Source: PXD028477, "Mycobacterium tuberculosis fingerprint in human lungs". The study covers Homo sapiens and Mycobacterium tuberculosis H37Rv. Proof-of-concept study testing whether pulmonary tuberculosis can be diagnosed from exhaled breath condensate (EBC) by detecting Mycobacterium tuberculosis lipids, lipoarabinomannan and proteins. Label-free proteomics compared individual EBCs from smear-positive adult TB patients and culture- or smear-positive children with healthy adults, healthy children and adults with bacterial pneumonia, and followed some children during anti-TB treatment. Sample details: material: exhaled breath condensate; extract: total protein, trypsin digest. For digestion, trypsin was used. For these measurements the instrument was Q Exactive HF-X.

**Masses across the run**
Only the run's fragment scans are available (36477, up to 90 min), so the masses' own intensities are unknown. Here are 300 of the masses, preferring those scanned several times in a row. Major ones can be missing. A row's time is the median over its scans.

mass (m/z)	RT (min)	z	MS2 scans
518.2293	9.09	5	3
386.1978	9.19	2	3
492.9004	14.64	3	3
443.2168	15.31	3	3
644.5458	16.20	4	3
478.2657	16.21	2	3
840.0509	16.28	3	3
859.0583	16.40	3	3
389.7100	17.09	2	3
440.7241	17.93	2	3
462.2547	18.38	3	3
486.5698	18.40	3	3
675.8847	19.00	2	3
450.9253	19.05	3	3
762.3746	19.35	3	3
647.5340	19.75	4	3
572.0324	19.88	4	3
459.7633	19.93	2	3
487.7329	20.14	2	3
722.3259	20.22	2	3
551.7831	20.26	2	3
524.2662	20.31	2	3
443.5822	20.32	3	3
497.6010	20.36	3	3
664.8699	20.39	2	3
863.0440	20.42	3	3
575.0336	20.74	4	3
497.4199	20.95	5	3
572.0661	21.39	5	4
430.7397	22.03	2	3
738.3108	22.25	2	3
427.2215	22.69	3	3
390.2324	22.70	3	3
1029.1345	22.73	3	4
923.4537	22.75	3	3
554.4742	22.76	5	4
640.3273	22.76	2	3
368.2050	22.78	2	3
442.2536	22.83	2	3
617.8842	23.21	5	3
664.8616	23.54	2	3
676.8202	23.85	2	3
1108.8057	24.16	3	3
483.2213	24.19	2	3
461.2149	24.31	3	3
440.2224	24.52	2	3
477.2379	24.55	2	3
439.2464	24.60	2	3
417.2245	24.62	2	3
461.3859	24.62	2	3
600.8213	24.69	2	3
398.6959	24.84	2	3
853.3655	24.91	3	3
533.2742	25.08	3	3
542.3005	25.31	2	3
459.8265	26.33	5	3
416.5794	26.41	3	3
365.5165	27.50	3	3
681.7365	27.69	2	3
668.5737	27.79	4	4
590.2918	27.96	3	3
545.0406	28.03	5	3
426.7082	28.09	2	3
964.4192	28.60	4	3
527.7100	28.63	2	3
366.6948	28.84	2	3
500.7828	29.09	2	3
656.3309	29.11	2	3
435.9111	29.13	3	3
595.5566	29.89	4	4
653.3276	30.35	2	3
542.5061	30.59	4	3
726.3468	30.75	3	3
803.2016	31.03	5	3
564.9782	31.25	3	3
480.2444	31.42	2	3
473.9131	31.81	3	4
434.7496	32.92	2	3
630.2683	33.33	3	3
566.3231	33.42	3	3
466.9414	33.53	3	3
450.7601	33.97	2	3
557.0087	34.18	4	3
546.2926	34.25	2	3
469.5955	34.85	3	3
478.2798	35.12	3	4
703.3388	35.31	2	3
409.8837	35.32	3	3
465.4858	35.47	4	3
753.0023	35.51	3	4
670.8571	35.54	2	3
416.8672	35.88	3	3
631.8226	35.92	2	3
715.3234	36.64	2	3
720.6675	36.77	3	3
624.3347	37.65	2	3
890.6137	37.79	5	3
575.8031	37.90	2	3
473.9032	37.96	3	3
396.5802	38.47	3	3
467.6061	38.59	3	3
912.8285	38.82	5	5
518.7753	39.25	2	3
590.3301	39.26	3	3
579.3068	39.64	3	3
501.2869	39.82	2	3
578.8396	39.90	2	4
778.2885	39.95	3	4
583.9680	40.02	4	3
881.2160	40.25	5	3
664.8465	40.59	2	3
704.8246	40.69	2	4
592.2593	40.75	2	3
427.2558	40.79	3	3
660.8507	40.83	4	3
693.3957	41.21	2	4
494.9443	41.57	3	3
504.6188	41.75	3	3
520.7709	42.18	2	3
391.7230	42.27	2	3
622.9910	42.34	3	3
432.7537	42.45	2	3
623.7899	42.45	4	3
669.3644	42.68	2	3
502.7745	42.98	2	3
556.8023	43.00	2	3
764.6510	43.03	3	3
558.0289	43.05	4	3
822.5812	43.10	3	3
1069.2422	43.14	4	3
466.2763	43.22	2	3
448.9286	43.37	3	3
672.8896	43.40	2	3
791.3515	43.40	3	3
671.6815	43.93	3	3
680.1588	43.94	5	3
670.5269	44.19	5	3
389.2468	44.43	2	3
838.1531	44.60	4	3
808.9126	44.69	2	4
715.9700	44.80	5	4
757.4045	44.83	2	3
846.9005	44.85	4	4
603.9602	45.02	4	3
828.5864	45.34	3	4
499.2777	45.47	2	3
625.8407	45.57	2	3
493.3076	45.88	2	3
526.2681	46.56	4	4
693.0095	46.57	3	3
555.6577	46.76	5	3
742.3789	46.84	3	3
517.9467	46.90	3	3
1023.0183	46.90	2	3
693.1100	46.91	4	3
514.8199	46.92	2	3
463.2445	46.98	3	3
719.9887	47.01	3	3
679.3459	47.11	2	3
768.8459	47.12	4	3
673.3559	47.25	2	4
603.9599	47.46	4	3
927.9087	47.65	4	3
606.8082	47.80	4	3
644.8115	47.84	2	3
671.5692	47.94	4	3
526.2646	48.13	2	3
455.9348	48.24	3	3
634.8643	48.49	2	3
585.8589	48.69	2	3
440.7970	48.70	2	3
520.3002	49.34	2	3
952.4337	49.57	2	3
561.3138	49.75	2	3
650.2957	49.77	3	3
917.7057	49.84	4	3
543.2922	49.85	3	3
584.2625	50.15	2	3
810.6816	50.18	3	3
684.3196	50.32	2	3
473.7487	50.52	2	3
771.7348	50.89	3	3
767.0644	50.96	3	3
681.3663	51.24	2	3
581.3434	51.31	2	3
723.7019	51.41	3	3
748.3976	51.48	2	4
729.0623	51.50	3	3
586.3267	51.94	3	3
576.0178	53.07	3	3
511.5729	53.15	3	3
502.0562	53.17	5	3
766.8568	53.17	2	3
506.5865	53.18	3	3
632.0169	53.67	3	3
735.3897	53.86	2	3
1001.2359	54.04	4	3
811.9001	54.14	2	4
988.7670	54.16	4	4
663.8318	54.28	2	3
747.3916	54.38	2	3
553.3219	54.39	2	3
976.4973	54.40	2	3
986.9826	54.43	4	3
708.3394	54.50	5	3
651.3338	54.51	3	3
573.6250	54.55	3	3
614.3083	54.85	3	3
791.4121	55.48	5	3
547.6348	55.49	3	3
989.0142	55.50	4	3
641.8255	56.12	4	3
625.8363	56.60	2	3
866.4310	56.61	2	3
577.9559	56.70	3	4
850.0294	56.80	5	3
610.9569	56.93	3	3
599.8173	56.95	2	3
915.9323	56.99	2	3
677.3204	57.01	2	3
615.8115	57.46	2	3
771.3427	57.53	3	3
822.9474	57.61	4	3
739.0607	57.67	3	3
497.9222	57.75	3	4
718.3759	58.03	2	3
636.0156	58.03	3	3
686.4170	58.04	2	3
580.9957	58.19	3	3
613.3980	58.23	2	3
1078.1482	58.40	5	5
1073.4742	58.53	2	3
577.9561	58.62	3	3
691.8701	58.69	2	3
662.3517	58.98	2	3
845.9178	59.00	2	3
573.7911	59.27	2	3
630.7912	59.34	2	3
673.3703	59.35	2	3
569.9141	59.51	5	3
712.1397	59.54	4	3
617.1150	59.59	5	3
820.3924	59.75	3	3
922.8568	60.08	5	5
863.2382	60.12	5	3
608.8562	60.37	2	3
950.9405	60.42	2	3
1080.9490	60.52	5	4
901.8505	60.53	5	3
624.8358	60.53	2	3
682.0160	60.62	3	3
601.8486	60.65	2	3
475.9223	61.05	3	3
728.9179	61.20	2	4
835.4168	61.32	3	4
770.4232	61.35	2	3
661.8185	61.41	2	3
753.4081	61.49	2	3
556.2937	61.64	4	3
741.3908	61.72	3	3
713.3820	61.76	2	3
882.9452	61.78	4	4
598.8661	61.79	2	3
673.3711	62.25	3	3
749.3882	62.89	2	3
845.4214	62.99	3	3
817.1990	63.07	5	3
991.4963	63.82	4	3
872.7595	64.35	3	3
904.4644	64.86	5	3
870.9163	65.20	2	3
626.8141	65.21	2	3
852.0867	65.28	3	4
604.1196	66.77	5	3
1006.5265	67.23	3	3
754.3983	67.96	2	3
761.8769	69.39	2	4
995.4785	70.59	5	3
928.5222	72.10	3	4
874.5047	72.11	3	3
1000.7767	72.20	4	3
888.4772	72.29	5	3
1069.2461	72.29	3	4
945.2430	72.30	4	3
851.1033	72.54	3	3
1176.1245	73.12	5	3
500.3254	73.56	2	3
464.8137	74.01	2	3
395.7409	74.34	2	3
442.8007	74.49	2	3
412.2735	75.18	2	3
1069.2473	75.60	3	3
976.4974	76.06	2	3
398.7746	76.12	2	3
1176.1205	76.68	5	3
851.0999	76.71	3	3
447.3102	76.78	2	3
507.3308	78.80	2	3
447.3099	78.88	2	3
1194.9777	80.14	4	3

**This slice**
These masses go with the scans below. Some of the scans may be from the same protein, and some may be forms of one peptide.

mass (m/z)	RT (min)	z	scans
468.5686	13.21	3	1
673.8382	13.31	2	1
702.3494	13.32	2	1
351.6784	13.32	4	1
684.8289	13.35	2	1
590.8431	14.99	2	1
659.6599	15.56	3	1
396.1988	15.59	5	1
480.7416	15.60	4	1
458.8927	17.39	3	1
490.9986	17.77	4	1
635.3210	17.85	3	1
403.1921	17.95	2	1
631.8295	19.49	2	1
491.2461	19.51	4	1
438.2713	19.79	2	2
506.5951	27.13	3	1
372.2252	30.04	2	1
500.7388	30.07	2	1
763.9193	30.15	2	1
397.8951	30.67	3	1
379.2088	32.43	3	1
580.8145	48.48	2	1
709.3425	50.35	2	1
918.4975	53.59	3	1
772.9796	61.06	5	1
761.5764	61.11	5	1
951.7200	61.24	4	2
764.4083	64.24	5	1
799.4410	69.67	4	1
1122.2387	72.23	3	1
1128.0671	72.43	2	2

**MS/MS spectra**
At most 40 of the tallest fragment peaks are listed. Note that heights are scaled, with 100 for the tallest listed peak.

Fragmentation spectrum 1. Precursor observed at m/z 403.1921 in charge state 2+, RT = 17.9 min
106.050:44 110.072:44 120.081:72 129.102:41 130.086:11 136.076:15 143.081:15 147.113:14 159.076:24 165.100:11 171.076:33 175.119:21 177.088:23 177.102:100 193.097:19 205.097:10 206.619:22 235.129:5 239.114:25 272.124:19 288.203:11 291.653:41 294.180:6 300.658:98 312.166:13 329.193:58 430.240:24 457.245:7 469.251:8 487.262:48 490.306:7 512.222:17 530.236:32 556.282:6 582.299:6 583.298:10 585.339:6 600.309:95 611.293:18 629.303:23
Peptide call: HTFSGVAS
Estimated confidence: high, 90%
Interpreted peaks: 106.050: y1 | 110.072: imm. H | 120.081: imm. F | 159.076: y2-18 | 177.088: y2 | 239.114: b2 | 512.222: b5-18 | 530.236: b5 | 611.293: b6-18 | 629.303: b6

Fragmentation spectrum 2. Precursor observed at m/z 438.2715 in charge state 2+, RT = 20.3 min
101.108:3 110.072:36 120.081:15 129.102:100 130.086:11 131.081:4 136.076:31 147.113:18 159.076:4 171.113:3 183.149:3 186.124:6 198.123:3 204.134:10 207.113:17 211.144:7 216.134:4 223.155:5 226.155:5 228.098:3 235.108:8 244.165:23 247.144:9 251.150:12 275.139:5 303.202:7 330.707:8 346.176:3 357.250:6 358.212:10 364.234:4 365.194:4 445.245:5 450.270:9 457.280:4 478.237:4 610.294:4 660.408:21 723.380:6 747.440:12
Peptide call: KSPLFVGK
Estimated confidence: very high, 99%
Interpreted peaks: 101.108: a1 | 120.081: imm. F | 129.102: y1-18 | 130.086: y1-17 | 147.113: y1 | 186.124: y2-18 | 198.123: b2-18 | 204.134: y2 | 216.134: b2 | 303.202: y3 | 330.707: y6^2 | 358.212: int(PLF) | 445.245: int(SPLF) | 450.270: y4 | 457.280: int(PLFV) | 660.408: y6 | 747.440: y7

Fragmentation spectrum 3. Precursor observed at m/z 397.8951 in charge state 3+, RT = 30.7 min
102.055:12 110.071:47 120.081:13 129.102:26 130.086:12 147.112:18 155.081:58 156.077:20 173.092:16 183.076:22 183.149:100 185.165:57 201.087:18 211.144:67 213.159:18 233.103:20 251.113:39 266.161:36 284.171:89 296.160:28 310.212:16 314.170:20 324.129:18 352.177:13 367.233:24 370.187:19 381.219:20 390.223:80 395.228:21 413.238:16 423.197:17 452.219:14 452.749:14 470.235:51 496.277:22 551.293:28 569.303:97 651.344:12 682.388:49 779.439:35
Peptide call: EALVPLVADHK
Estimated confidence: very high, 99%
Interpreted peaks: 102.055: a1 | 110.071: imm. H | 129.102: y1-18 | 130.086: y1-17 | 147.112: y1 | 173.092: a2 | 183.076: b2-18 | 183.149: int(PL-28) | 185.165: int(LV-28) | 201.087: b2 | 211.144: int(PL) | 213.159: int(LV) | 266.161: y2-18 | 284.171: y2 | 296.160: b3-18 | 310.212: int(LVP) | 314.170: b3 | 324.129: int(ADH) | 381.219: y7-18^2 | 390.223: y7^2 | 395.228: b4-18 | 413.238: b4 | 423.197: int(VADH) | 452.219: y4-18 | 470.235: y4 | 496.277: int(PLVAD) | 551.293: y5-18 | 569.303: y5 | 682.388: y6 | 779.439: y7

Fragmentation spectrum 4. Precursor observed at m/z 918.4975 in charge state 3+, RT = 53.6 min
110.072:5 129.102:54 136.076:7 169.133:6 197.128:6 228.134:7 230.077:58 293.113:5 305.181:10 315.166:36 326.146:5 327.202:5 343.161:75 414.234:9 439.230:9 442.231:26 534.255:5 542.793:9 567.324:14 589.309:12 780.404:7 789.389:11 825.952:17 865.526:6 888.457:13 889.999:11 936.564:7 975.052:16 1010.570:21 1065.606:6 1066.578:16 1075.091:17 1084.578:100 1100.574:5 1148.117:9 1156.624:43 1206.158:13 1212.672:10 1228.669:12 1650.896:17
Peptide call: DGGLVYEAGLKPNNLKPVVAEFHGTK
Estimated confidence: very high, 99%
Interpreted peaks: 110.072: imm. H | 129.102: y1-18 | 136.076: imm. Y | 169.133: int(PV-28) | 197.128: int(PV) | 228.134: int(NL) | 230.077: b3 | 293.113: int(YE) | 305.181: y3 | 315.166: a4 | 326.146: int(PNN) | 327.202: int(GGLV) | 343.161: b4 | 414.234: a5 | 439.230: int(PNNL) | 442.231: b5 | 542.793: y10^2 | 567.324: int(PNNLK) | 589.309: y5 | 789.389: y7 | 825.952: y15^2 | 888.457: y8 | 889.999: y16^2 | 975.052: y18^2 | 1010.570: y19^2 | 1075.091: y20^2 | 1084.578: y10 | 1156.624: b22^2 | 1206.158: y22^2 | 1212.672: y11 | 1650.896: y15

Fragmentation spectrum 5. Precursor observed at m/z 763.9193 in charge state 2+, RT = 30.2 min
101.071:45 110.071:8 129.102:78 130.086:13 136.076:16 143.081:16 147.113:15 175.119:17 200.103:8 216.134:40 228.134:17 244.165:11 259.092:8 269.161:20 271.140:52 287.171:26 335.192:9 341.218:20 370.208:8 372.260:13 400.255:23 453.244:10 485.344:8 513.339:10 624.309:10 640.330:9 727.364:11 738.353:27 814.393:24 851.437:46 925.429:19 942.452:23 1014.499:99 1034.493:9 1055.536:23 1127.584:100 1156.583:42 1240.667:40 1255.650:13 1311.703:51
Peptide call: SKAILYLNTGYQR
Estimated confidence: very high, 99%
Interpreted peaks: 101.071: imm. Q | 136.076: imm. Y | 175.119: y1 | 216.134: b2 | 228.134: int(LN) | 269.161: b3-18 | 287.171: b3 | 372.260: a4 | 400.255: b4 | 485.344: a5 | 513.339: b5 | 624.309: y5 | 738.353: y6 | 851.437: y7 | 1014.499: y8 | 1127.584: y9 | 1240.667: y10 | 1311.703: y11

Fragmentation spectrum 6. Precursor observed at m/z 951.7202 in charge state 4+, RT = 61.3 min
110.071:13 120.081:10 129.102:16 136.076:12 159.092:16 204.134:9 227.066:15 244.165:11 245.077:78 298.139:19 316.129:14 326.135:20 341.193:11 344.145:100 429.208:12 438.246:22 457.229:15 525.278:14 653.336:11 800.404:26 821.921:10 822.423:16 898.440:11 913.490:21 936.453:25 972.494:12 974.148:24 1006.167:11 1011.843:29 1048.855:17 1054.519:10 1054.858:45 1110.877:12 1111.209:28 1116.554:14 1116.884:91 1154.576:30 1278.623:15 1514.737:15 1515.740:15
Peptide call: EDVIWELLNHAQEHFGKDKPDNFQLFQSPHGK
Estimated confidence: high, 90%
Interpreted peaks: 110.071: imm. H | 120.081: imm. F | 129.102: y1-18 | 159.092: imm. W | 204.134: y2 | 227.066: b2-18 | 245.077: b2 | 316.129: int(WE) | 326.135: b3-18 | 341.193: y3 | 344.145: b3 | 438.246: y4 | 457.229: b4 | 525.278: y5 | 653.336: y6 | 800.404: y7 | 821.921: y14^2 | 822.423: y14^2 iso1 | 913.490: y8 | 1054.519: y27^3 | 1116.554: y28^3 | 1514.737: y13 | 1515.740: y13 iso1

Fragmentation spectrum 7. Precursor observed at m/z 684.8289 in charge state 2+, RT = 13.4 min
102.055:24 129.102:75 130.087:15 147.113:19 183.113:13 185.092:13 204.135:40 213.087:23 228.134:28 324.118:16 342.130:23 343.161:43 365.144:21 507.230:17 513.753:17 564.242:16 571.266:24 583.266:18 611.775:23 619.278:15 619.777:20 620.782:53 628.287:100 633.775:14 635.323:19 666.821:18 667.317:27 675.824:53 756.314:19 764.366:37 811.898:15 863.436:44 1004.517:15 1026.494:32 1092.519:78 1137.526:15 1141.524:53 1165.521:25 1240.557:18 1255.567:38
Peptide call: INDYVEKGSHGK + a sodium ion in place of a proton (+21.982 Da) (site open)
Estimated confidence: high, 90%
Interpreted peaks: 129.102: y1-18 | 130.087: y1-17 | 147.113: y1 | 204.135: y2 | 228.134: b2 | 343.161: b3 | 513.753: y9^2 | 571.266: y10^2 | 583.266: b10^2 | 611.775: b11^2 | 619.278: y11-18^2 | 619.777: y11-17^2 | 628.287: y11^2 | 675.824: prec-18^2 | 756.314: b6 | 764.366: y7 | 863.436: y8 | 1026.494: y9 | 1137.526: a10 | 1141.524: y10 | 1165.521: b10 | 1255.567: y11

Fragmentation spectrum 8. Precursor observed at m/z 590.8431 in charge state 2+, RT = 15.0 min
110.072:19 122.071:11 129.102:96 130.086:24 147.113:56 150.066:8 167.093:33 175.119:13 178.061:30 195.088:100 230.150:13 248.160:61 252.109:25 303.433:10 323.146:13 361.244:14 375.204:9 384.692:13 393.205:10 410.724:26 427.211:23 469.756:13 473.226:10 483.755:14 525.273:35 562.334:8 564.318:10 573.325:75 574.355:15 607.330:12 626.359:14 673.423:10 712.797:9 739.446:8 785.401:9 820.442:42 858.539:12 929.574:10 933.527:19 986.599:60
Peptide call: GHGAK[+57.0215]VAAALTK
Estimated confidence: high, 90%
Interpreted peaks: 110.072: imm. H | 129.102: y1-18 | 130.086: y1-17 | 147.113: y1 | 167.093: a2 | 195.088: b2 | 230.150: y2-18 | 248.160: y2 | 252.109: b3 | 323.146: b4 | 361.244: y3 | 375.204: b8^2 | 410.724: b9^2 | 562.334: y11^2 | 574.355: y6 | 607.330: b6 | 673.423: y7 | 820.442: b9 | 858.539: y8 | 929.574: y9 | 933.527: b10 | 986.599: y10

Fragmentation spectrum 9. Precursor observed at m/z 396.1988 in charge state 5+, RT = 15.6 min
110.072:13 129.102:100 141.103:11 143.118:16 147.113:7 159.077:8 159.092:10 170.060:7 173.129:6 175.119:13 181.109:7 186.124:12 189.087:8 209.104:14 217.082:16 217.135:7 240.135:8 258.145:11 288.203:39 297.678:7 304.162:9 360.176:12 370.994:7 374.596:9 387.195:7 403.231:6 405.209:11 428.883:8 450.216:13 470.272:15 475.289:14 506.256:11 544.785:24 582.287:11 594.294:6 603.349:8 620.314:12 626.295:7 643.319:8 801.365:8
Peptide call: GKWEKPFEM[+15.9949]K[+57.0215]HTTER
Estimated confidence: low, 50%
Other contenders: GKWEKPFE[+57.0215]M[+15.9949]KHTTER [very low, 10%]; GKWEK[+57.0215]PFEM[+15.9949]KHTTER [very low, 5%]
Localization is not certain.
Interpreted peaks for the first candidate: 110.072: imm. H | 159.092: imm. W | 175.119: y1 | 186.124: b2 | 304.162: y2 | 387.195: y3-18 | 405.209: y3 | 450.216: y10^3 | 506.256: y4 | 594.294: y9-64^2 | 626.295: y9^2 | 643.319: y5

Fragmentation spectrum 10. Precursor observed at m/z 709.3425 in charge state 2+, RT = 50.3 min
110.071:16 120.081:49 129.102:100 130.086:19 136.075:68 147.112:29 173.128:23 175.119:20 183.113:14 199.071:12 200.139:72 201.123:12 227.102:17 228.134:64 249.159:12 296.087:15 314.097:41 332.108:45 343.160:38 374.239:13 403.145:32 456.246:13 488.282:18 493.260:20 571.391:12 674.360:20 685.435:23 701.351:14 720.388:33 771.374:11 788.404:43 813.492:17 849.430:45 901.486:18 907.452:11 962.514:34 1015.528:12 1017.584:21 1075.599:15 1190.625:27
Peptide call: [+27.9949]-TSDANINWNNLK
Estimated confidence: high, 90%
Interpreted peaks: 129.102: y1-18 | 130.086: y1-17 | 147.112: y1 | 199.071: b2-18 | 314.097: b3-18 | 332.108: b3 | 374.239: y3 | 403.145: b4 | 488.282: y4 | 674.360: y5 | 771.374: y6-17 | 788.404: y6 | 901.486: y7 | 1015.528: y8

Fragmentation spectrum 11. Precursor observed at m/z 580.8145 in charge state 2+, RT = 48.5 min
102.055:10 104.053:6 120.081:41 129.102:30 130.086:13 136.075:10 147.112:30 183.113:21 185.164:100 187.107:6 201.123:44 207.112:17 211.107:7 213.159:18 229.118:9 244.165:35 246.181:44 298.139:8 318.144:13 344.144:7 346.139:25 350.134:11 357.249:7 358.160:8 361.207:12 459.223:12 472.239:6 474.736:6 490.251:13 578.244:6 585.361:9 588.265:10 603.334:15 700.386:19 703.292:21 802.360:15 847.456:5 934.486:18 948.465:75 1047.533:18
Peptide call: LVD[-18.0106]TFLEDVK
Estimated confidence: low, 45%
Other contenders: LVDT[-18.0106]FLEDVK [low, 45%]
Localization is not certain.
Interpreted peaks for the first candidate: 102.055: imm. E | 120.081: imm. F | 129.102: y1-18 | 130.086: y1-17 | 147.112: y1 | 185.164: a2 | 213.159: b2 | 246.181: y2 | 298.139: int(VD[-18.0106]T) | 344.144: int(EDV) | 346.139: int(D[-18.0106]TF) | 358.160: int(LED) | 361.207: y3 | 459.223: int(D[-18.0106]TFL) | 472.239: y4-18 | 474.736: y8^2 | 490.251: y4 | 603.334: y5 | 948.465: y8 | 1047.533: y9

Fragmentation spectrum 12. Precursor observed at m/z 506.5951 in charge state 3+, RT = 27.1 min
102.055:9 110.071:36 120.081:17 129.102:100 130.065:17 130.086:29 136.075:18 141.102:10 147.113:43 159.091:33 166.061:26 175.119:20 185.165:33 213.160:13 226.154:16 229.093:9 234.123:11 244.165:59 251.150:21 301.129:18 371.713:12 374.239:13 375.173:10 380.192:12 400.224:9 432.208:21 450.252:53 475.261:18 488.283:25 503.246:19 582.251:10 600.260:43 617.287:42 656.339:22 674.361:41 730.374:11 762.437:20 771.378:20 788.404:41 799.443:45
Against scan 10, this peptide measures about 100.09 Da heavier. Recurring here: that scan's y1, y3, y4, y5 and y6. Shifted by that mass: scan 10's b3 to 432.208 (b4 here), b4 to 503.246 (b5 here).
Peptide call: KTSDANINWNNLK
Estimated confidence: very high, 99%
Interpreted peaks: 129.102: y1-18 | 130.086: y1-17 | 147.113: y1 | 159.091: imm. W | 374.239: y3 | 432.208: b4 | 488.283: y4 | 503.246: b5 | 600.260: b6-17 | 617.287: b6 | 674.361: y5 | 730.374: b7 | 771.378: y6-17 | 788.404: y6

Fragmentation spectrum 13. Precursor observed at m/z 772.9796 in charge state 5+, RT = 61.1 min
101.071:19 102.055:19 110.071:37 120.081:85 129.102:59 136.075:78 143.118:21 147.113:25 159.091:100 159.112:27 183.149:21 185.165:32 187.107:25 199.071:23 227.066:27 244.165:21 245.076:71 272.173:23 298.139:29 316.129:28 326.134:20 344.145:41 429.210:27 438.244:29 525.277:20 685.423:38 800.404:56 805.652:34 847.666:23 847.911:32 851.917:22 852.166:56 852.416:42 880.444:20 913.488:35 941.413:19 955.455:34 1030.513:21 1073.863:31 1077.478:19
Peptide call: EDVIWELLNHAQEHFGK[+57.0215]DKPDNFQLFQSPHGK
Estimated confidence: very low, 10%
Other contenders: EDVIWELLNHAQEHFGKDK[+57.0215]PDNFQLFQSPHGK [very low, 10%]; EDVIWELLNHAQEH[+57.0215]FGKDKPDNFQLFQSPHGK [very low, 5%]; EDVIWELLNH[+57.0215]AQEHFGKDKPDNFQLFQSPHGK [very low, 5%]
Localization is not certain.
Interpreted peaks for the first candidate: 101.071: imm. Q | 102.055: a1 | 110.071: imm. H | 120.081: imm. F | 129.102: y1-18 | 147.113: y1 | 159.091: imm. W | 187.107: y2-17 | 227.066: b2-18 | 245.076: b2 | 316.129: int(WE) | 326.134: b3-18 | 344.145: b3 | 429.210: int(IWE) | 438.244: y4 | 525.277: y5 | 800.404: y7 | 913.488: y8 | 1030.513: y26^3

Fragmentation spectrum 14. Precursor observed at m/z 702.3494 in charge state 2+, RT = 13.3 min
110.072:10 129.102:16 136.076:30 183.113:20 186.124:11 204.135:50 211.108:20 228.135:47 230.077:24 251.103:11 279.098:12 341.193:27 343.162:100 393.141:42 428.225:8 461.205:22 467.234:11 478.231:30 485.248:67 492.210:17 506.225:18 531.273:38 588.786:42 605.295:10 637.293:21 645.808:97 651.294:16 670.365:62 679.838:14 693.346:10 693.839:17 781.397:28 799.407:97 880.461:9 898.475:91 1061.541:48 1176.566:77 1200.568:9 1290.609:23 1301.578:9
Against scan 7, this peptide measures about 35.04 Da heavier. Shared peaks include that scan's b2, b3 and y2. Shifted by that mass, divided by the ion's charge: scan 7's b10 to 1200.568, y7 to 799.407, y8 to 898.475, y9 to 1061.541, y9^2 to 531.273.
Peptide call: INDYVEK[+57.0215]GSHGK
Estimated confidence: moderate, 75%
Interpreted peaks: 110.072: imm. H | 129.102: y1-18 | 136.076: imm. Y | 186.124: y2-18 | 204.135: y2 | 211.108: b2-17 | 228.135: b2 | 230.077: int(ND) | 251.103: int(DY-28) | 279.098: int(DY) | 341.193: y3 | 343.162: b3 | 393.141: int(NDY) | 428.225: y4 | 467.234: y5-18 | 478.231: a4 | 485.248: y5 | 492.210: int(NDYV) | 506.225: b4 | 531.273: y9^2 | 588.786: y10^2 | 605.295: b5 | 637.293: y11-17^2 | 645.808: y11^2 | 670.365: y6 | 693.346: prec-18^2 | 693.839: prec-17^2 | 781.397: y7-18 | 799.407: y7 | 880.461: y8-18 | 898.475: y8 | 1061.541: y9 | 1176.566: y10 | 1200.568: b10 | 1290.609: y11

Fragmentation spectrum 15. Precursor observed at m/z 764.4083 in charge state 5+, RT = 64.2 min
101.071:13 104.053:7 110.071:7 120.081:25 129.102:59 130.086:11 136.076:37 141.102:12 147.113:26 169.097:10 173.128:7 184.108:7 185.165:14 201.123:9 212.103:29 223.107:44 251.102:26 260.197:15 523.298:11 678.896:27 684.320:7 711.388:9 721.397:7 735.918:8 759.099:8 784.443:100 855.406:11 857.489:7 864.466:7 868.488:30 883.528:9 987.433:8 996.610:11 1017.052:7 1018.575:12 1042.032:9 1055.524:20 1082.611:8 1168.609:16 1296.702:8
Peptide call: APSAEVEMTAYVILAHVTAQPAPNPEDLKRATSIVK
Estimated confidence: high, 90%
Interpreted peaks: 101.071: imm. Q | 104.053: imm. M | 110.071: imm. H | 129.102: y1-18 | 130.086: y1-17 | 136.076: imm. Y | 141.102: a2 | 147.113: y1 | 169.097: b2 | 173.128: int(VT-28) | 184.108: int(PN-28) | 201.123: int(VT) | 212.103: int(PN) | 523.298: y14^3 | 678.896: y12^2 | 684.320: b7 | 735.918: y13^2 | 784.443: y14^2 | 868.488: y16^2 | 1042.032: b20^2

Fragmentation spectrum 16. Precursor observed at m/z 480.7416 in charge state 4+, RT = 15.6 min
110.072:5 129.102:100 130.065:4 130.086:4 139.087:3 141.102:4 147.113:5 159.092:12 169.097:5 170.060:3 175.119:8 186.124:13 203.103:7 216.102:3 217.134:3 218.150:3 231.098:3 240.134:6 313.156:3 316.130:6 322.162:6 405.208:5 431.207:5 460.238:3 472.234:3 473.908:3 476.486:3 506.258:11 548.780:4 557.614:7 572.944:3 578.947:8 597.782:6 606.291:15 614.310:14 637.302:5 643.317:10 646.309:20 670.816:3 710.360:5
Peptide call: GKWEKPFEM[+15.9949]KHTTER
Estimated confidence: very high, 99%
Interpreted peaks: 110.072: imm. H | 159.092: imm. W | 169.097: b2-17 | 175.119: y1 | 186.124: b2 | 313.156: y5-18^2 | 322.162: y5^2 | 405.208: y3 | 431.207: y10^3 | 472.234: b11^3 | 473.908: y11^3 | 476.486: prec-17^4 | 506.258: y4 | 578.947: y13^3 | 597.782: y9^2 | 614.310: y10-64^2 | 637.302: y10-18^2 | 643.317: y5 | 646.309: y10^2 | 710.360: y11^2

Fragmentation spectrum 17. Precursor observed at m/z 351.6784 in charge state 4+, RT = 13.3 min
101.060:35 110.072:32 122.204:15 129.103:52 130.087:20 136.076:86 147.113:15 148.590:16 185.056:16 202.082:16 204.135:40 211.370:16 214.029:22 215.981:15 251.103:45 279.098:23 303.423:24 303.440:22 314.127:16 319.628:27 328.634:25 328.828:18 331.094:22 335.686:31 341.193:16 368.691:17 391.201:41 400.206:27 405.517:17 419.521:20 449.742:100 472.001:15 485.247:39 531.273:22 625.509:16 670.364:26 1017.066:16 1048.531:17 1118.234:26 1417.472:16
Against scan 7, this peptide measures about 35.04 Da heavier. Recurring here: scan 7's y1 and y2. Shifted by that mass, divided by the ion's charge: that scan's y9^2 to 531.273.
Peptide call: INDYVEK[+57.0215]GSHGK
Estimated confidence: moderate, 75%
Interpreted peaks: 110.072: imm. H | 129.103: y1-18 | 130.087: y1-17 | 136.076: imm. Y | 147.113: y1 | 204.135: y2 | 251.103: int(DY-28) | 279.098: int(DY) | 335.686: y6^2 | 341.193: y3 | 391.201: y7-18^2 | 400.206: y7^2 | 449.742: y8^2 | 485.247: y5 | 531.273: y9^2 | 670.364: y6

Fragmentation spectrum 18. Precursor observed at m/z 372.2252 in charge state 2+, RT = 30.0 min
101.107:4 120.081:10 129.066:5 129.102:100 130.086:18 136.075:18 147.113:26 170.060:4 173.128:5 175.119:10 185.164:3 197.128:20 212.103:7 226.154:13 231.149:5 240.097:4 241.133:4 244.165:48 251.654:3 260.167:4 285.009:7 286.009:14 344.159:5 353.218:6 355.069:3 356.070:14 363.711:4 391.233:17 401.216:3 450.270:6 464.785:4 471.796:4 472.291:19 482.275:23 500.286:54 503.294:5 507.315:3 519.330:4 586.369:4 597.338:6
Peptide call: no reliable match

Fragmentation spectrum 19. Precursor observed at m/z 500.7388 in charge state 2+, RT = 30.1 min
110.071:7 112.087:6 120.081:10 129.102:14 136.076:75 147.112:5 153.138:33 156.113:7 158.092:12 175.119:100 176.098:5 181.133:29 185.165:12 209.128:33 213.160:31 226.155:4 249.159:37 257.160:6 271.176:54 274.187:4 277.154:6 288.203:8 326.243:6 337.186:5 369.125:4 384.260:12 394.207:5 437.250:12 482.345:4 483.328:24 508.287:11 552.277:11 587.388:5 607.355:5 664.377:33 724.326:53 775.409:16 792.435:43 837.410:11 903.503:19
Peptide call: YLGDDYVR
Estimated confidence: very high, 99%
Interpreted peaks: 112.087: imm. R-17 | 136.076: imm. Y | 158.092: y1-17 | 175.119: y1 | 249.159: a2 | 257.160: y2-17 | 274.187: y2 | 277.154: b2 | 437.250: y3 | 552.277: y4 | 724.326: y6 | 837.410: y7

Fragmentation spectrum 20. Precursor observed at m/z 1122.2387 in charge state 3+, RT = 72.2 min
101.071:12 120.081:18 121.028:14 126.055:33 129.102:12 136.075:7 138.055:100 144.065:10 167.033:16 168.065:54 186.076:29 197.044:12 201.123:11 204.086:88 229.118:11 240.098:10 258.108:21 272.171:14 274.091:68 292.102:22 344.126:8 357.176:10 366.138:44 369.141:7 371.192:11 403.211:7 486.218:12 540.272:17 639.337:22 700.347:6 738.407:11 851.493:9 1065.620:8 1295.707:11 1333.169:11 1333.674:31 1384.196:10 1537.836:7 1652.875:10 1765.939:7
Peptide call: VEQELTPDMLQEWLDELTETLLVVHMPR
Estimated confidence: high, 90%
Interpreted peaks: 101.071: imm. Q | 201.123: a2 | 229.118: b2 | 272.171: y2 | 344.126: int(PDM) | 357.176: b3 | 371.192: int(QEL) | 403.211: y3 | 486.218: b4 | 540.272: y4 | 639.337: y5 | 700.347: b6 | 738.407: y6 | 851.493: y7 | 1065.620: y9 | 1295.707: y11 | 1333.169: y22^2 | 1333.674: y22^2 iso1 | 1537.836: y13 | 1652.875: y14 | 1765.939: y15

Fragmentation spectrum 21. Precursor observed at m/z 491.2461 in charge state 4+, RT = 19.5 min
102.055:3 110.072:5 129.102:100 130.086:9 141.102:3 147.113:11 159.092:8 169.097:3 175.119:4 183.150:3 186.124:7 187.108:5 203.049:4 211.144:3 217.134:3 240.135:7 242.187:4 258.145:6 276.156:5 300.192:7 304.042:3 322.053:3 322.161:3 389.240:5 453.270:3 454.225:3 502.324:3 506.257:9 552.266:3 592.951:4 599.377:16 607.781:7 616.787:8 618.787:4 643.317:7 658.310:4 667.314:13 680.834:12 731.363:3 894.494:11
Against scan 16, this peptide measures about 42.02 Da heavier. Recurring here: that scan's b2, y1, y4, y5 and y5^2. Moved by the same mass, divided by the ion's charge: that scan's y9^2 to 618.787, y10^2 to 667.314, y11^2 to 731.363, y13^3 to 592.951.
Peptide call: GKWEKPFEMK[+58.0055]HTTER
Estimated confidence: moderate, 70%
Interpreted peaks: 102.055: imm. E | 110.072: imm. H | 159.092: imm. W | 169.097: b2-17 | 175.119: y1 | 186.124: b2 | 322.161: y5^2 | 506.257: y4 | 592.951: y13^3 | 618.787: y9^2 | 643.317: y5 | 658.310: y10-18^2 | 667.314: y10^2 | 731.363: y11^2

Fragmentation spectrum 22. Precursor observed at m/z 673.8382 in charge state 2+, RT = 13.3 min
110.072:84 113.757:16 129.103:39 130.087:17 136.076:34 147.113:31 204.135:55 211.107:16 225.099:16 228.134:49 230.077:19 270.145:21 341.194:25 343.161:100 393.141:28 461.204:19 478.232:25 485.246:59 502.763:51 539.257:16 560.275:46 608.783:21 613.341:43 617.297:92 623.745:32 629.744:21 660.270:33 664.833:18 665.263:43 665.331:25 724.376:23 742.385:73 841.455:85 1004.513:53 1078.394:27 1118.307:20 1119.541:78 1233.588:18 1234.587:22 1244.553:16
Compared with scan 7, the neutral mass is about 21.98 Da lighter. Recurring here: scan 7's b2, b3, y1 and y2. Moved by the same mass, divided by the ion's charge: scan 7's y7 to 742.385, y8 to 841.455, y9 to 1004.513, y9^2 to 502.763, y10 to 1119.541.
Peptide call: INDYVEKGSHGK
Estimated confidence: very high, 99%
Interpreted peaks: 110.072: imm. H | 129.103: y1-18 | 130.087: y1-17 | 136.076: imm. Y | 147.113: y1 | 204.135: y2 | 211.107: b2-17 | 225.099: int(SH) | 228.134: b2 | 230.077: int(ND) | 341.194: y3 | 343.161: b3 | 393.141: int(NDY) | 485.246: y5 | 502.763: y9^2 | 560.275: y10^2 | 608.783: y11-17^2 | 613.341: y6 | 617.297: y11^2 | 664.833: prec-18^2 | 665.331: prec-17^2 | 724.376: y7-18 | 742.385: y7 | 841.455: y8 | 1004.513: y9 | 1119.541: y10 | 1233.588: y11 | 1234.587: y11 iso1

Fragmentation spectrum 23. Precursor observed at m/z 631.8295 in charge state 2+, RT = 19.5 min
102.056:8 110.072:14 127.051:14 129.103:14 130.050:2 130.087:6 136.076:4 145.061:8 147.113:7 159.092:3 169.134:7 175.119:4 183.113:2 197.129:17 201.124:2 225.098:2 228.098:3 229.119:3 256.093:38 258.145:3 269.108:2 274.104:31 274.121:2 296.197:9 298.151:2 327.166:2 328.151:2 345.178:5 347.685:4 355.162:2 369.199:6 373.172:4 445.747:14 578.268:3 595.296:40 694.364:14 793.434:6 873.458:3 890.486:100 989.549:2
Peptide call: GSEVPVVPEHGR
Estimated confidence: very high, 99%
Interpreted peaks: 102.056: imm. E | 110.072: imm. H | 127.051: b2-18 | 145.061: b2 | 169.134: int(VP-28) | 175.119: y1 | 197.129: int(VP) | 201.124: int(EV-28) | 229.119: int(EV) | 256.093: b3-18 | 274.104: b3 | 296.197: int(VPV) | 345.178: a4 | 347.685: y6^2 | 355.162: b4-18 | 369.199: y3 | 373.172: b4 | 445.747: y8^2 | 578.268: y5-17 | 595.296: y5 | 694.364: y6 | 793.434: y7 | 873.458: y8-17 | 890.486: y8 | 989.549: y9

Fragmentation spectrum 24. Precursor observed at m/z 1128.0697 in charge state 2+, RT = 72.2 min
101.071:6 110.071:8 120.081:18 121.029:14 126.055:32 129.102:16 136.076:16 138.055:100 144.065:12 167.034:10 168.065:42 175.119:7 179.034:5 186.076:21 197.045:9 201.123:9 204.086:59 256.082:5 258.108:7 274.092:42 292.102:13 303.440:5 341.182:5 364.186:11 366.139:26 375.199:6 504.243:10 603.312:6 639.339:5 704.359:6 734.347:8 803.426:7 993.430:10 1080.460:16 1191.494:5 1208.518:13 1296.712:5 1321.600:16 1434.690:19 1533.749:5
Peptide call: SIYVSATVILQSGSDMVEAER
Estimated confidence: very high, 99%
Interpreted peaks: 101.071: imm. Q | 136.076: imm. Y | 175.119: y1 | 201.123: b2 | 364.186: b3 | 375.199: y3 | 504.243: y4 | 603.312: y5 | 704.359: b7-18 | 734.347: y6 | 803.426: b8-18 | 993.430: y9 | 1080.460: y10 | 1191.494: y11-17 | 1208.518: y11 | 1321.600: y12 | 1434.690: y13 | 1533.749: y14

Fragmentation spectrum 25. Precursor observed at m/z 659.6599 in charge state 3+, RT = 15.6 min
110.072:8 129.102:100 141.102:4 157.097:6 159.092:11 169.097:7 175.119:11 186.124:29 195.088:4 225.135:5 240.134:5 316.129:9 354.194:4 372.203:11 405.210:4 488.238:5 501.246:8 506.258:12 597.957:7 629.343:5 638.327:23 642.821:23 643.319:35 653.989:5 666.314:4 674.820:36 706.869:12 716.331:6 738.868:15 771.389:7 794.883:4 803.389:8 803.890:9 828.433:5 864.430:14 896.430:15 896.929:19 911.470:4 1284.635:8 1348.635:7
Compared with scan 16, the neutral mass is about 57.02 Da heavier. The peaks in common include scan 16's b2, y1, y3, y4 and y5. Moved by the same mass, divided by the ion's charge: scan 16's y10^2 to 674.820, y11^2 to 738.868, y13^3 to 597.957.
Peptide call: GKWEKPFEM[+15.9949]K[+57.0215]HTTER
Estimated confidence: high, 85%
Interpreted peaks: 110.072: imm. H | 159.092: imm. W | 169.097: b2-17 | 175.119: y1 | 186.124: b2 | 316.129: int(WE) | 354.194: b3-18 | 372.203: b3 | 405.210: y3 | 488.238: y7^2 | 501.246: b4 | 506.258: y4 | 597.957: y13^3 | 629.343: b5 | 638.327: prec-64^3 | 642.821: y10-64^2 | 643.319: y5 | 653.989: prec-17^3 | 674.820: y10^2 | 706.869: y11-64^2 | 738.868: y11^2 | 771.389: y12-64^2 | 794.883: y12-17^2 | 803.389: y12^2 | 803.890: y12^2 iso1 | 828.433: y6 | 864.430: y13-64^2 | 896.430: y13^2 | 896.929: y13^2 iso1 | 911.470: y7-64 | 1284.635: y10-64 | 1348.635: y10

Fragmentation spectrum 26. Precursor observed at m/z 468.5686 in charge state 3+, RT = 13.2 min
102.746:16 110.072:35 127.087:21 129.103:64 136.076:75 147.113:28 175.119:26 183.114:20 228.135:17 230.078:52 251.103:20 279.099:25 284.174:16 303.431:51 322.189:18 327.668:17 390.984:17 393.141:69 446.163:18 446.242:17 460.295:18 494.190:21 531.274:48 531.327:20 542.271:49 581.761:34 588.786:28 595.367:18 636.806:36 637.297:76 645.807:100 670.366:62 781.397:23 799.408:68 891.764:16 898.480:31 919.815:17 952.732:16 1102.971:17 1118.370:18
Relative to scan 22, the neutral mass is about 57.02 Da heavier. Recurring here: scan 22's b2 and y1. Moved by the same mass, divided by the ion's charge: scan 22's y5 to 542.271, y6 to 670.366, y7 to 799.408, y8 to 898.480, y9^2 to 531.274.
Peptide call: INDYVEKGSH[+57.0215]GK
Estimated confidence: moderate, 70%
Interpreted peaks: 110.072: imm. H | 129.103: y1-18 | 136.076: imm. Y | 147.113: y1 | 228.135: b2 | 230.078: int(ND) | 251.103: int(DY-28) | 279.099: int(DY) | 393.141: int(NDY) | 531.274: y9^2 | 542.271: y5 | 588.786: y10^2 | 636.806: y11-18^2 | 637.297: y11-17^2 | 645.807: y11^2 | 670.366: y6 | 781.397: y7-18 | 799.408: y7 | 898.480: y8

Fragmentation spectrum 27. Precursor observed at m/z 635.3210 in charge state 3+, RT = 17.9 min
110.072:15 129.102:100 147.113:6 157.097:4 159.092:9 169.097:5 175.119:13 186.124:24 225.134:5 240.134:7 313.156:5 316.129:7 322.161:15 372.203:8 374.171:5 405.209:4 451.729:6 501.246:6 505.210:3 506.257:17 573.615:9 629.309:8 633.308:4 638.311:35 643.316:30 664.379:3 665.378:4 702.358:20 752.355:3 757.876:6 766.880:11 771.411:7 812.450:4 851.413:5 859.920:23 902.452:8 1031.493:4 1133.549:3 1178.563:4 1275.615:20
Compared with scan 16, this peptide measures about 16.00 Da lighter. Shared peaks include that scan's b2, y1, y3, y4, y5 and y5^2. Moved by the same mass, divided by the ion's charge: that scan's y10^2 to 638.311, y11^2 to 702.358, y13^3 to 573.615.
Peptide call: GKWEKPFEMKHTTER
Estimated confidence: very high, 99%
Interpreted peaks: 110.072: imm. H | 159.092: imm. W | 169.097: b2-17 | 175.119: y1 | 186.124: b2 | 313.156: y5-18^2 | 316.129: int(WE) | 322.161: y5^2 | 372.203: b3 | 374.171: int(PFE) | 405.209: y3 | 451.729: y7^2 | 501.246: b4 | 505.210: int(PFEM) | 506.257: y4 | 573.615: y13^3 | 633.308: int(PFEMK) | 638.311: y10^2 | 643.316: y5 | 702.358: y11^2 | 757.876: y12-18^2 | 766.880: y12^2 | 771.411: y6 | 851.413: y13-17^2 | 859.920: y13^2 | 902.452: y7 | 1031.493: y8 | 1133.549: b9 | 1178.563: y9 | 1275.615: y10

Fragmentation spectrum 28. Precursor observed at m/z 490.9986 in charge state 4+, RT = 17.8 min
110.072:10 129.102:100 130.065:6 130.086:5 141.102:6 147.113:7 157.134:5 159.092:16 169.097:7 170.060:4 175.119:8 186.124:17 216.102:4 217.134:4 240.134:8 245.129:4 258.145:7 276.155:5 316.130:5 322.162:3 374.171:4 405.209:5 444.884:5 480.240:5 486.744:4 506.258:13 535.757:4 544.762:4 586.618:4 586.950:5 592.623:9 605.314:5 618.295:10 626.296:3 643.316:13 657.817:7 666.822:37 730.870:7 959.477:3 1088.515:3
Relative to scan 27, the neutral mass is about 57.02 Da heavier. Recurring here: scan 27's b2, y1, y3, y4, y5 and y5^2. Moved by the same mass, divided by the ion's charge: scan 27's y7 to 959.477, y7^2 to 480.240, y8 to 1088.515, y10^2 to 666.822, y11^2 to 730.870.
Peptide call: GKWEKPFEMK[+57.0215]HTTER
Estimated confidence: moderate, 70%
Interpreted peaks: 110.072: imm. H | 159.092: imm. W | 169.097: b2-17 | 175.119: y1 | 186.124: b2 | 217.134: int(PF-28) | 240.134: int(EK-18) | 245.129: int(PF) | 258.145: int(EK) | 316.130: int(WE) | 322.162: y5^2 | 374.171: int(PFE) | 405.209: y3 | 444.884: y10^3 | 480.240: y7^2 | 486.744: prec-17^4 | 506.258: y4 | 535.757: y8-18^2 | 544.762: y8^2 | 592.623: y13^3 | 618.295: y9^2 | 626.296: y5-17 | 643.316: y5 | 657.817: y10-18^2 | 666.822: y10^2 | 730.870: y11^2 | 959.477: y7 | 1088.515: y8

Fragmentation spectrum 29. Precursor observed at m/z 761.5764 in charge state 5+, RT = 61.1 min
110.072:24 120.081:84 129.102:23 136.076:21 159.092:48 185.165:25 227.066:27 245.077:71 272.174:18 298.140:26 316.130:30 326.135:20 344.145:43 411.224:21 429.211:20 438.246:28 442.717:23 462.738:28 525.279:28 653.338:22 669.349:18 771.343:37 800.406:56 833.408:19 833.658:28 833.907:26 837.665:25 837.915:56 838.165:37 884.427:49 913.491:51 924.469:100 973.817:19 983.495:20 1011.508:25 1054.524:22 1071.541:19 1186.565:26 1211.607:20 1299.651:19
Same neutral mass as scan 6, in a different charge state and at about the same time. Shared peaks include that scan's b2, b3, y4, y5, y6, y7, y8 and y27^3.
Peptide call: EDVIWELLNHAQEHFGKDKPDNFQLFQSPHGK
Estimated confidence: high, 90%
Interpreted peaks: 110.072: imm. H | 120.081: imm. F | 129.102: y1-18 | 159.092: imm. W | 227.066: b2-18 | 245.077: b2 | 316.130: int(WE) | 326.135: b3-18 | 344.145: b3 | 429.211: int(IWE) | 438.246: y4 | 525.279: y5 | 653.338: y6 | 800.406: y7 | 913.491: y8 | 973.817: y25^3 | 1011.508: y26^3 | 1054.524: y27^3
Probably co-isolated: THFSPSNIVLDFPSAGPGPWR, 3+, precursor 761.38. Ions: 669.349: y6 | 771.343: b7 | 884.427: b8 | 924.469: y9 | 983.495: b9 | 1071.541: y10 | 1186.565: y11 | 1211.607: b11 | 1299.651: y12

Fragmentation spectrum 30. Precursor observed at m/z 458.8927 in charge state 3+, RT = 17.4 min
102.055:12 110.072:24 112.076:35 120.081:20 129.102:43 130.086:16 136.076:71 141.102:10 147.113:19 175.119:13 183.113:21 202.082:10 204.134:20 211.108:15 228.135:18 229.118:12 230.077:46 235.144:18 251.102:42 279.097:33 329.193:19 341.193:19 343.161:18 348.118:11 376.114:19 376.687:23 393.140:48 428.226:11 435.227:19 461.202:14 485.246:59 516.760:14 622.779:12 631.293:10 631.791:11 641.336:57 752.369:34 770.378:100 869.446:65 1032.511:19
Relative to scan 22, the neutral mass is about 27.99 Da heavier. Shared peaks include that scan's b2, b3, y1, y2, y3 and y5. Shifted by that mass, divided by the ion's charge: that scan's y6 to 641.336, y7 to 770.378, y8 to 869.446, y9 to 1032.511, y9^2 to 516.760.
Peptide call: INDYVEK[+27.9949]GSHGK
Estimated confidence: high, 90%
Interpreted peaks: 102.055: imm. E | 110.072: imm. H | 129.102: y1-18 | 130.086: y1-17 | 136.076: imm. Y | 147.113: y1 | 202.082: int(ND-28) | 204.134: y2 | 211.108: b2-17 | 228.135: b2 | 229.118: int(VE) | 230.077: int(ND) | 251.102: int(DY-28) | 279.097: int(DY) | 341.193: y3 | 343.161: b3 | 376.687: y7-18^2 | 393.140: int(NDY) | 428.226: y4 | 435.227: y8^2 | 485.246: y5 | 516.760: y9^2 | 622.779: y11-17^2 | 631.293: y11^2 | 631.791: y11^2 iso1 | 641.336: y6 | 752.369: y7-18 | 770.378: y7 | 869.446: y8 | 1032.511: y9

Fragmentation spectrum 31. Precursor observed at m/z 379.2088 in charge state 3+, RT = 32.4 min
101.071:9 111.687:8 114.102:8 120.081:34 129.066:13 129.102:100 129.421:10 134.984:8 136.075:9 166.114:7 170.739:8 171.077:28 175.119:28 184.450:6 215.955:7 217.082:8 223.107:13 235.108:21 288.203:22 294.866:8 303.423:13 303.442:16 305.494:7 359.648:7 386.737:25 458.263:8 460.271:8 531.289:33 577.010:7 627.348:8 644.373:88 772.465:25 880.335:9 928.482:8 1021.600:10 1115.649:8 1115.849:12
Peptide call: TDFKLNELR
Estimated confidence: very high, 99%
Interpreted peaks: 120.081: imm. F | 175.119: y1 | 217.082: b2 | 288.203: y2 | 386.737: y6^2 | 460.271: y7^2 | 531.289: y4 | 627.348: y5-17 | 644.373: y5 | 772.465: y6

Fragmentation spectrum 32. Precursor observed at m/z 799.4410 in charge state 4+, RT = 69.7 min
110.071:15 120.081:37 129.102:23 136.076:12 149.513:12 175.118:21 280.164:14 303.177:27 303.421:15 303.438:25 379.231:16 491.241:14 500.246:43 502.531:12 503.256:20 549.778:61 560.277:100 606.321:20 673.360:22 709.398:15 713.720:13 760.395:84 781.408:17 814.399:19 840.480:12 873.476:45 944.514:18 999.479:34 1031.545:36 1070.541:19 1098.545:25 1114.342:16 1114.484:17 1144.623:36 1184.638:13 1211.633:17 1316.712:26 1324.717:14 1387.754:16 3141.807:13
Peptide call: VRSGESPTANVLLSPLSVATALSALSLGAEQR
Estimated confidence: very high, 99%
Interpreted peaks: 175.118: y1 | 303.177: y2 | 491.241: b10-18^2 | 500.246: b10^2 | 503.256: y4 | 549.778: b11^2 | 560.277: y5 | 606.321: b12^2 | 673.360: y6 | 760.395: y7 | 814.399: b8 | 873.476: y8 | 944.514: y9 | 999.479: b10 | 1031.545: y10 | 1098.545: b11 | 1144.623: y11 | 1211.633: b12 | 1316.712: y13 | 1324.717: b13 | 1387.754: y14

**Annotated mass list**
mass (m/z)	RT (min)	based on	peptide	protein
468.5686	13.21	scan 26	INDYVEKGSH[+57.0215]GK (uncertain)	-
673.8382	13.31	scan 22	INDYVEKGSHGK	-
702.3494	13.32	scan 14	INDYVEK[+57.0215]GSHGK (uncertain)	-
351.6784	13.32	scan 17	INDYVEK[+57.0215]GSHGK (uncertain)	-
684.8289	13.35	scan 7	INDYVEKGSHGK with a sodium ion in place of a proton (+21.982 Da); the site is not settled	-
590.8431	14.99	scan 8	GHGAK[+57.0215]VAAALTK	-
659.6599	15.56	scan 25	GKWEKPFEM[+15.9949]K[+57.0215]HTTER	-
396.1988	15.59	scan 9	GKWEKPFEM[+15.9949]K[+57.0215]HTTER (only a guess)	-
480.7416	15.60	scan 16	GKWEKPFEM[+15.9949]KHTTER	-
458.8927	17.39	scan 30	INDYVEK[+27.9949]GSHGK	-
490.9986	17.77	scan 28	GKWEKPFEMK[+57.0215]HTTER (uncertain)	-
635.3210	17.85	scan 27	GKWEKPFEMKHTTER	-
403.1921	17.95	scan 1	HTFSGVAS	-
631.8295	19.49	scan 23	GSEVPVVPEHGR	-
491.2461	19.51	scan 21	GKWEKPFEMK[+58.0055]HTTER (uncertain)	-
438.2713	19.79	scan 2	KSPLFVGK	-
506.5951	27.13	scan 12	KTSDANINWNNLK	-
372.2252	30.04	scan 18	unassigned	-
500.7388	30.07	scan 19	YLGDDYVR	-
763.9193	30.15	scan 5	SKAILYLNTGYQR	-
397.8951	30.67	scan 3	EALVPLVADHK	HGFAC
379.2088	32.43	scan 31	TDFKLNELR	-
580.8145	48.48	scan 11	LVD[-18.0106]TFLEDVK (site uncertain)	-
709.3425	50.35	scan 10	[+27.9949]-TSDANINWNNLK	-
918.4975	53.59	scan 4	DGGLVYEAGLKPNNLKPVVAEFHGTK	-
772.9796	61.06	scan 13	EDVIWELLNHAQEHFGK[+57.0215]DKPDNFQLFQSPHGK (only a guess)	-
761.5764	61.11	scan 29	EDVIWELLNHAQEHFGKDKPDNFQLFQSPHGK	-
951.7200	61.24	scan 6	EDVIWELLNHAQEHFGKDKPDNFQLFQSPHGK	-
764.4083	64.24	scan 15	APSAEVEMTAYVILAHVTAQPAPNPEDLKRATSIVK	-
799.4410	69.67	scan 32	VRSGESPTANVLLSPLSVATALSALSLGAEQR	-
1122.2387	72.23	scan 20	VEQELTPDMLQEWLDELTETLLVVHMPR	-
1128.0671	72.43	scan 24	SIYVSATVILQSGSDMVEAER	-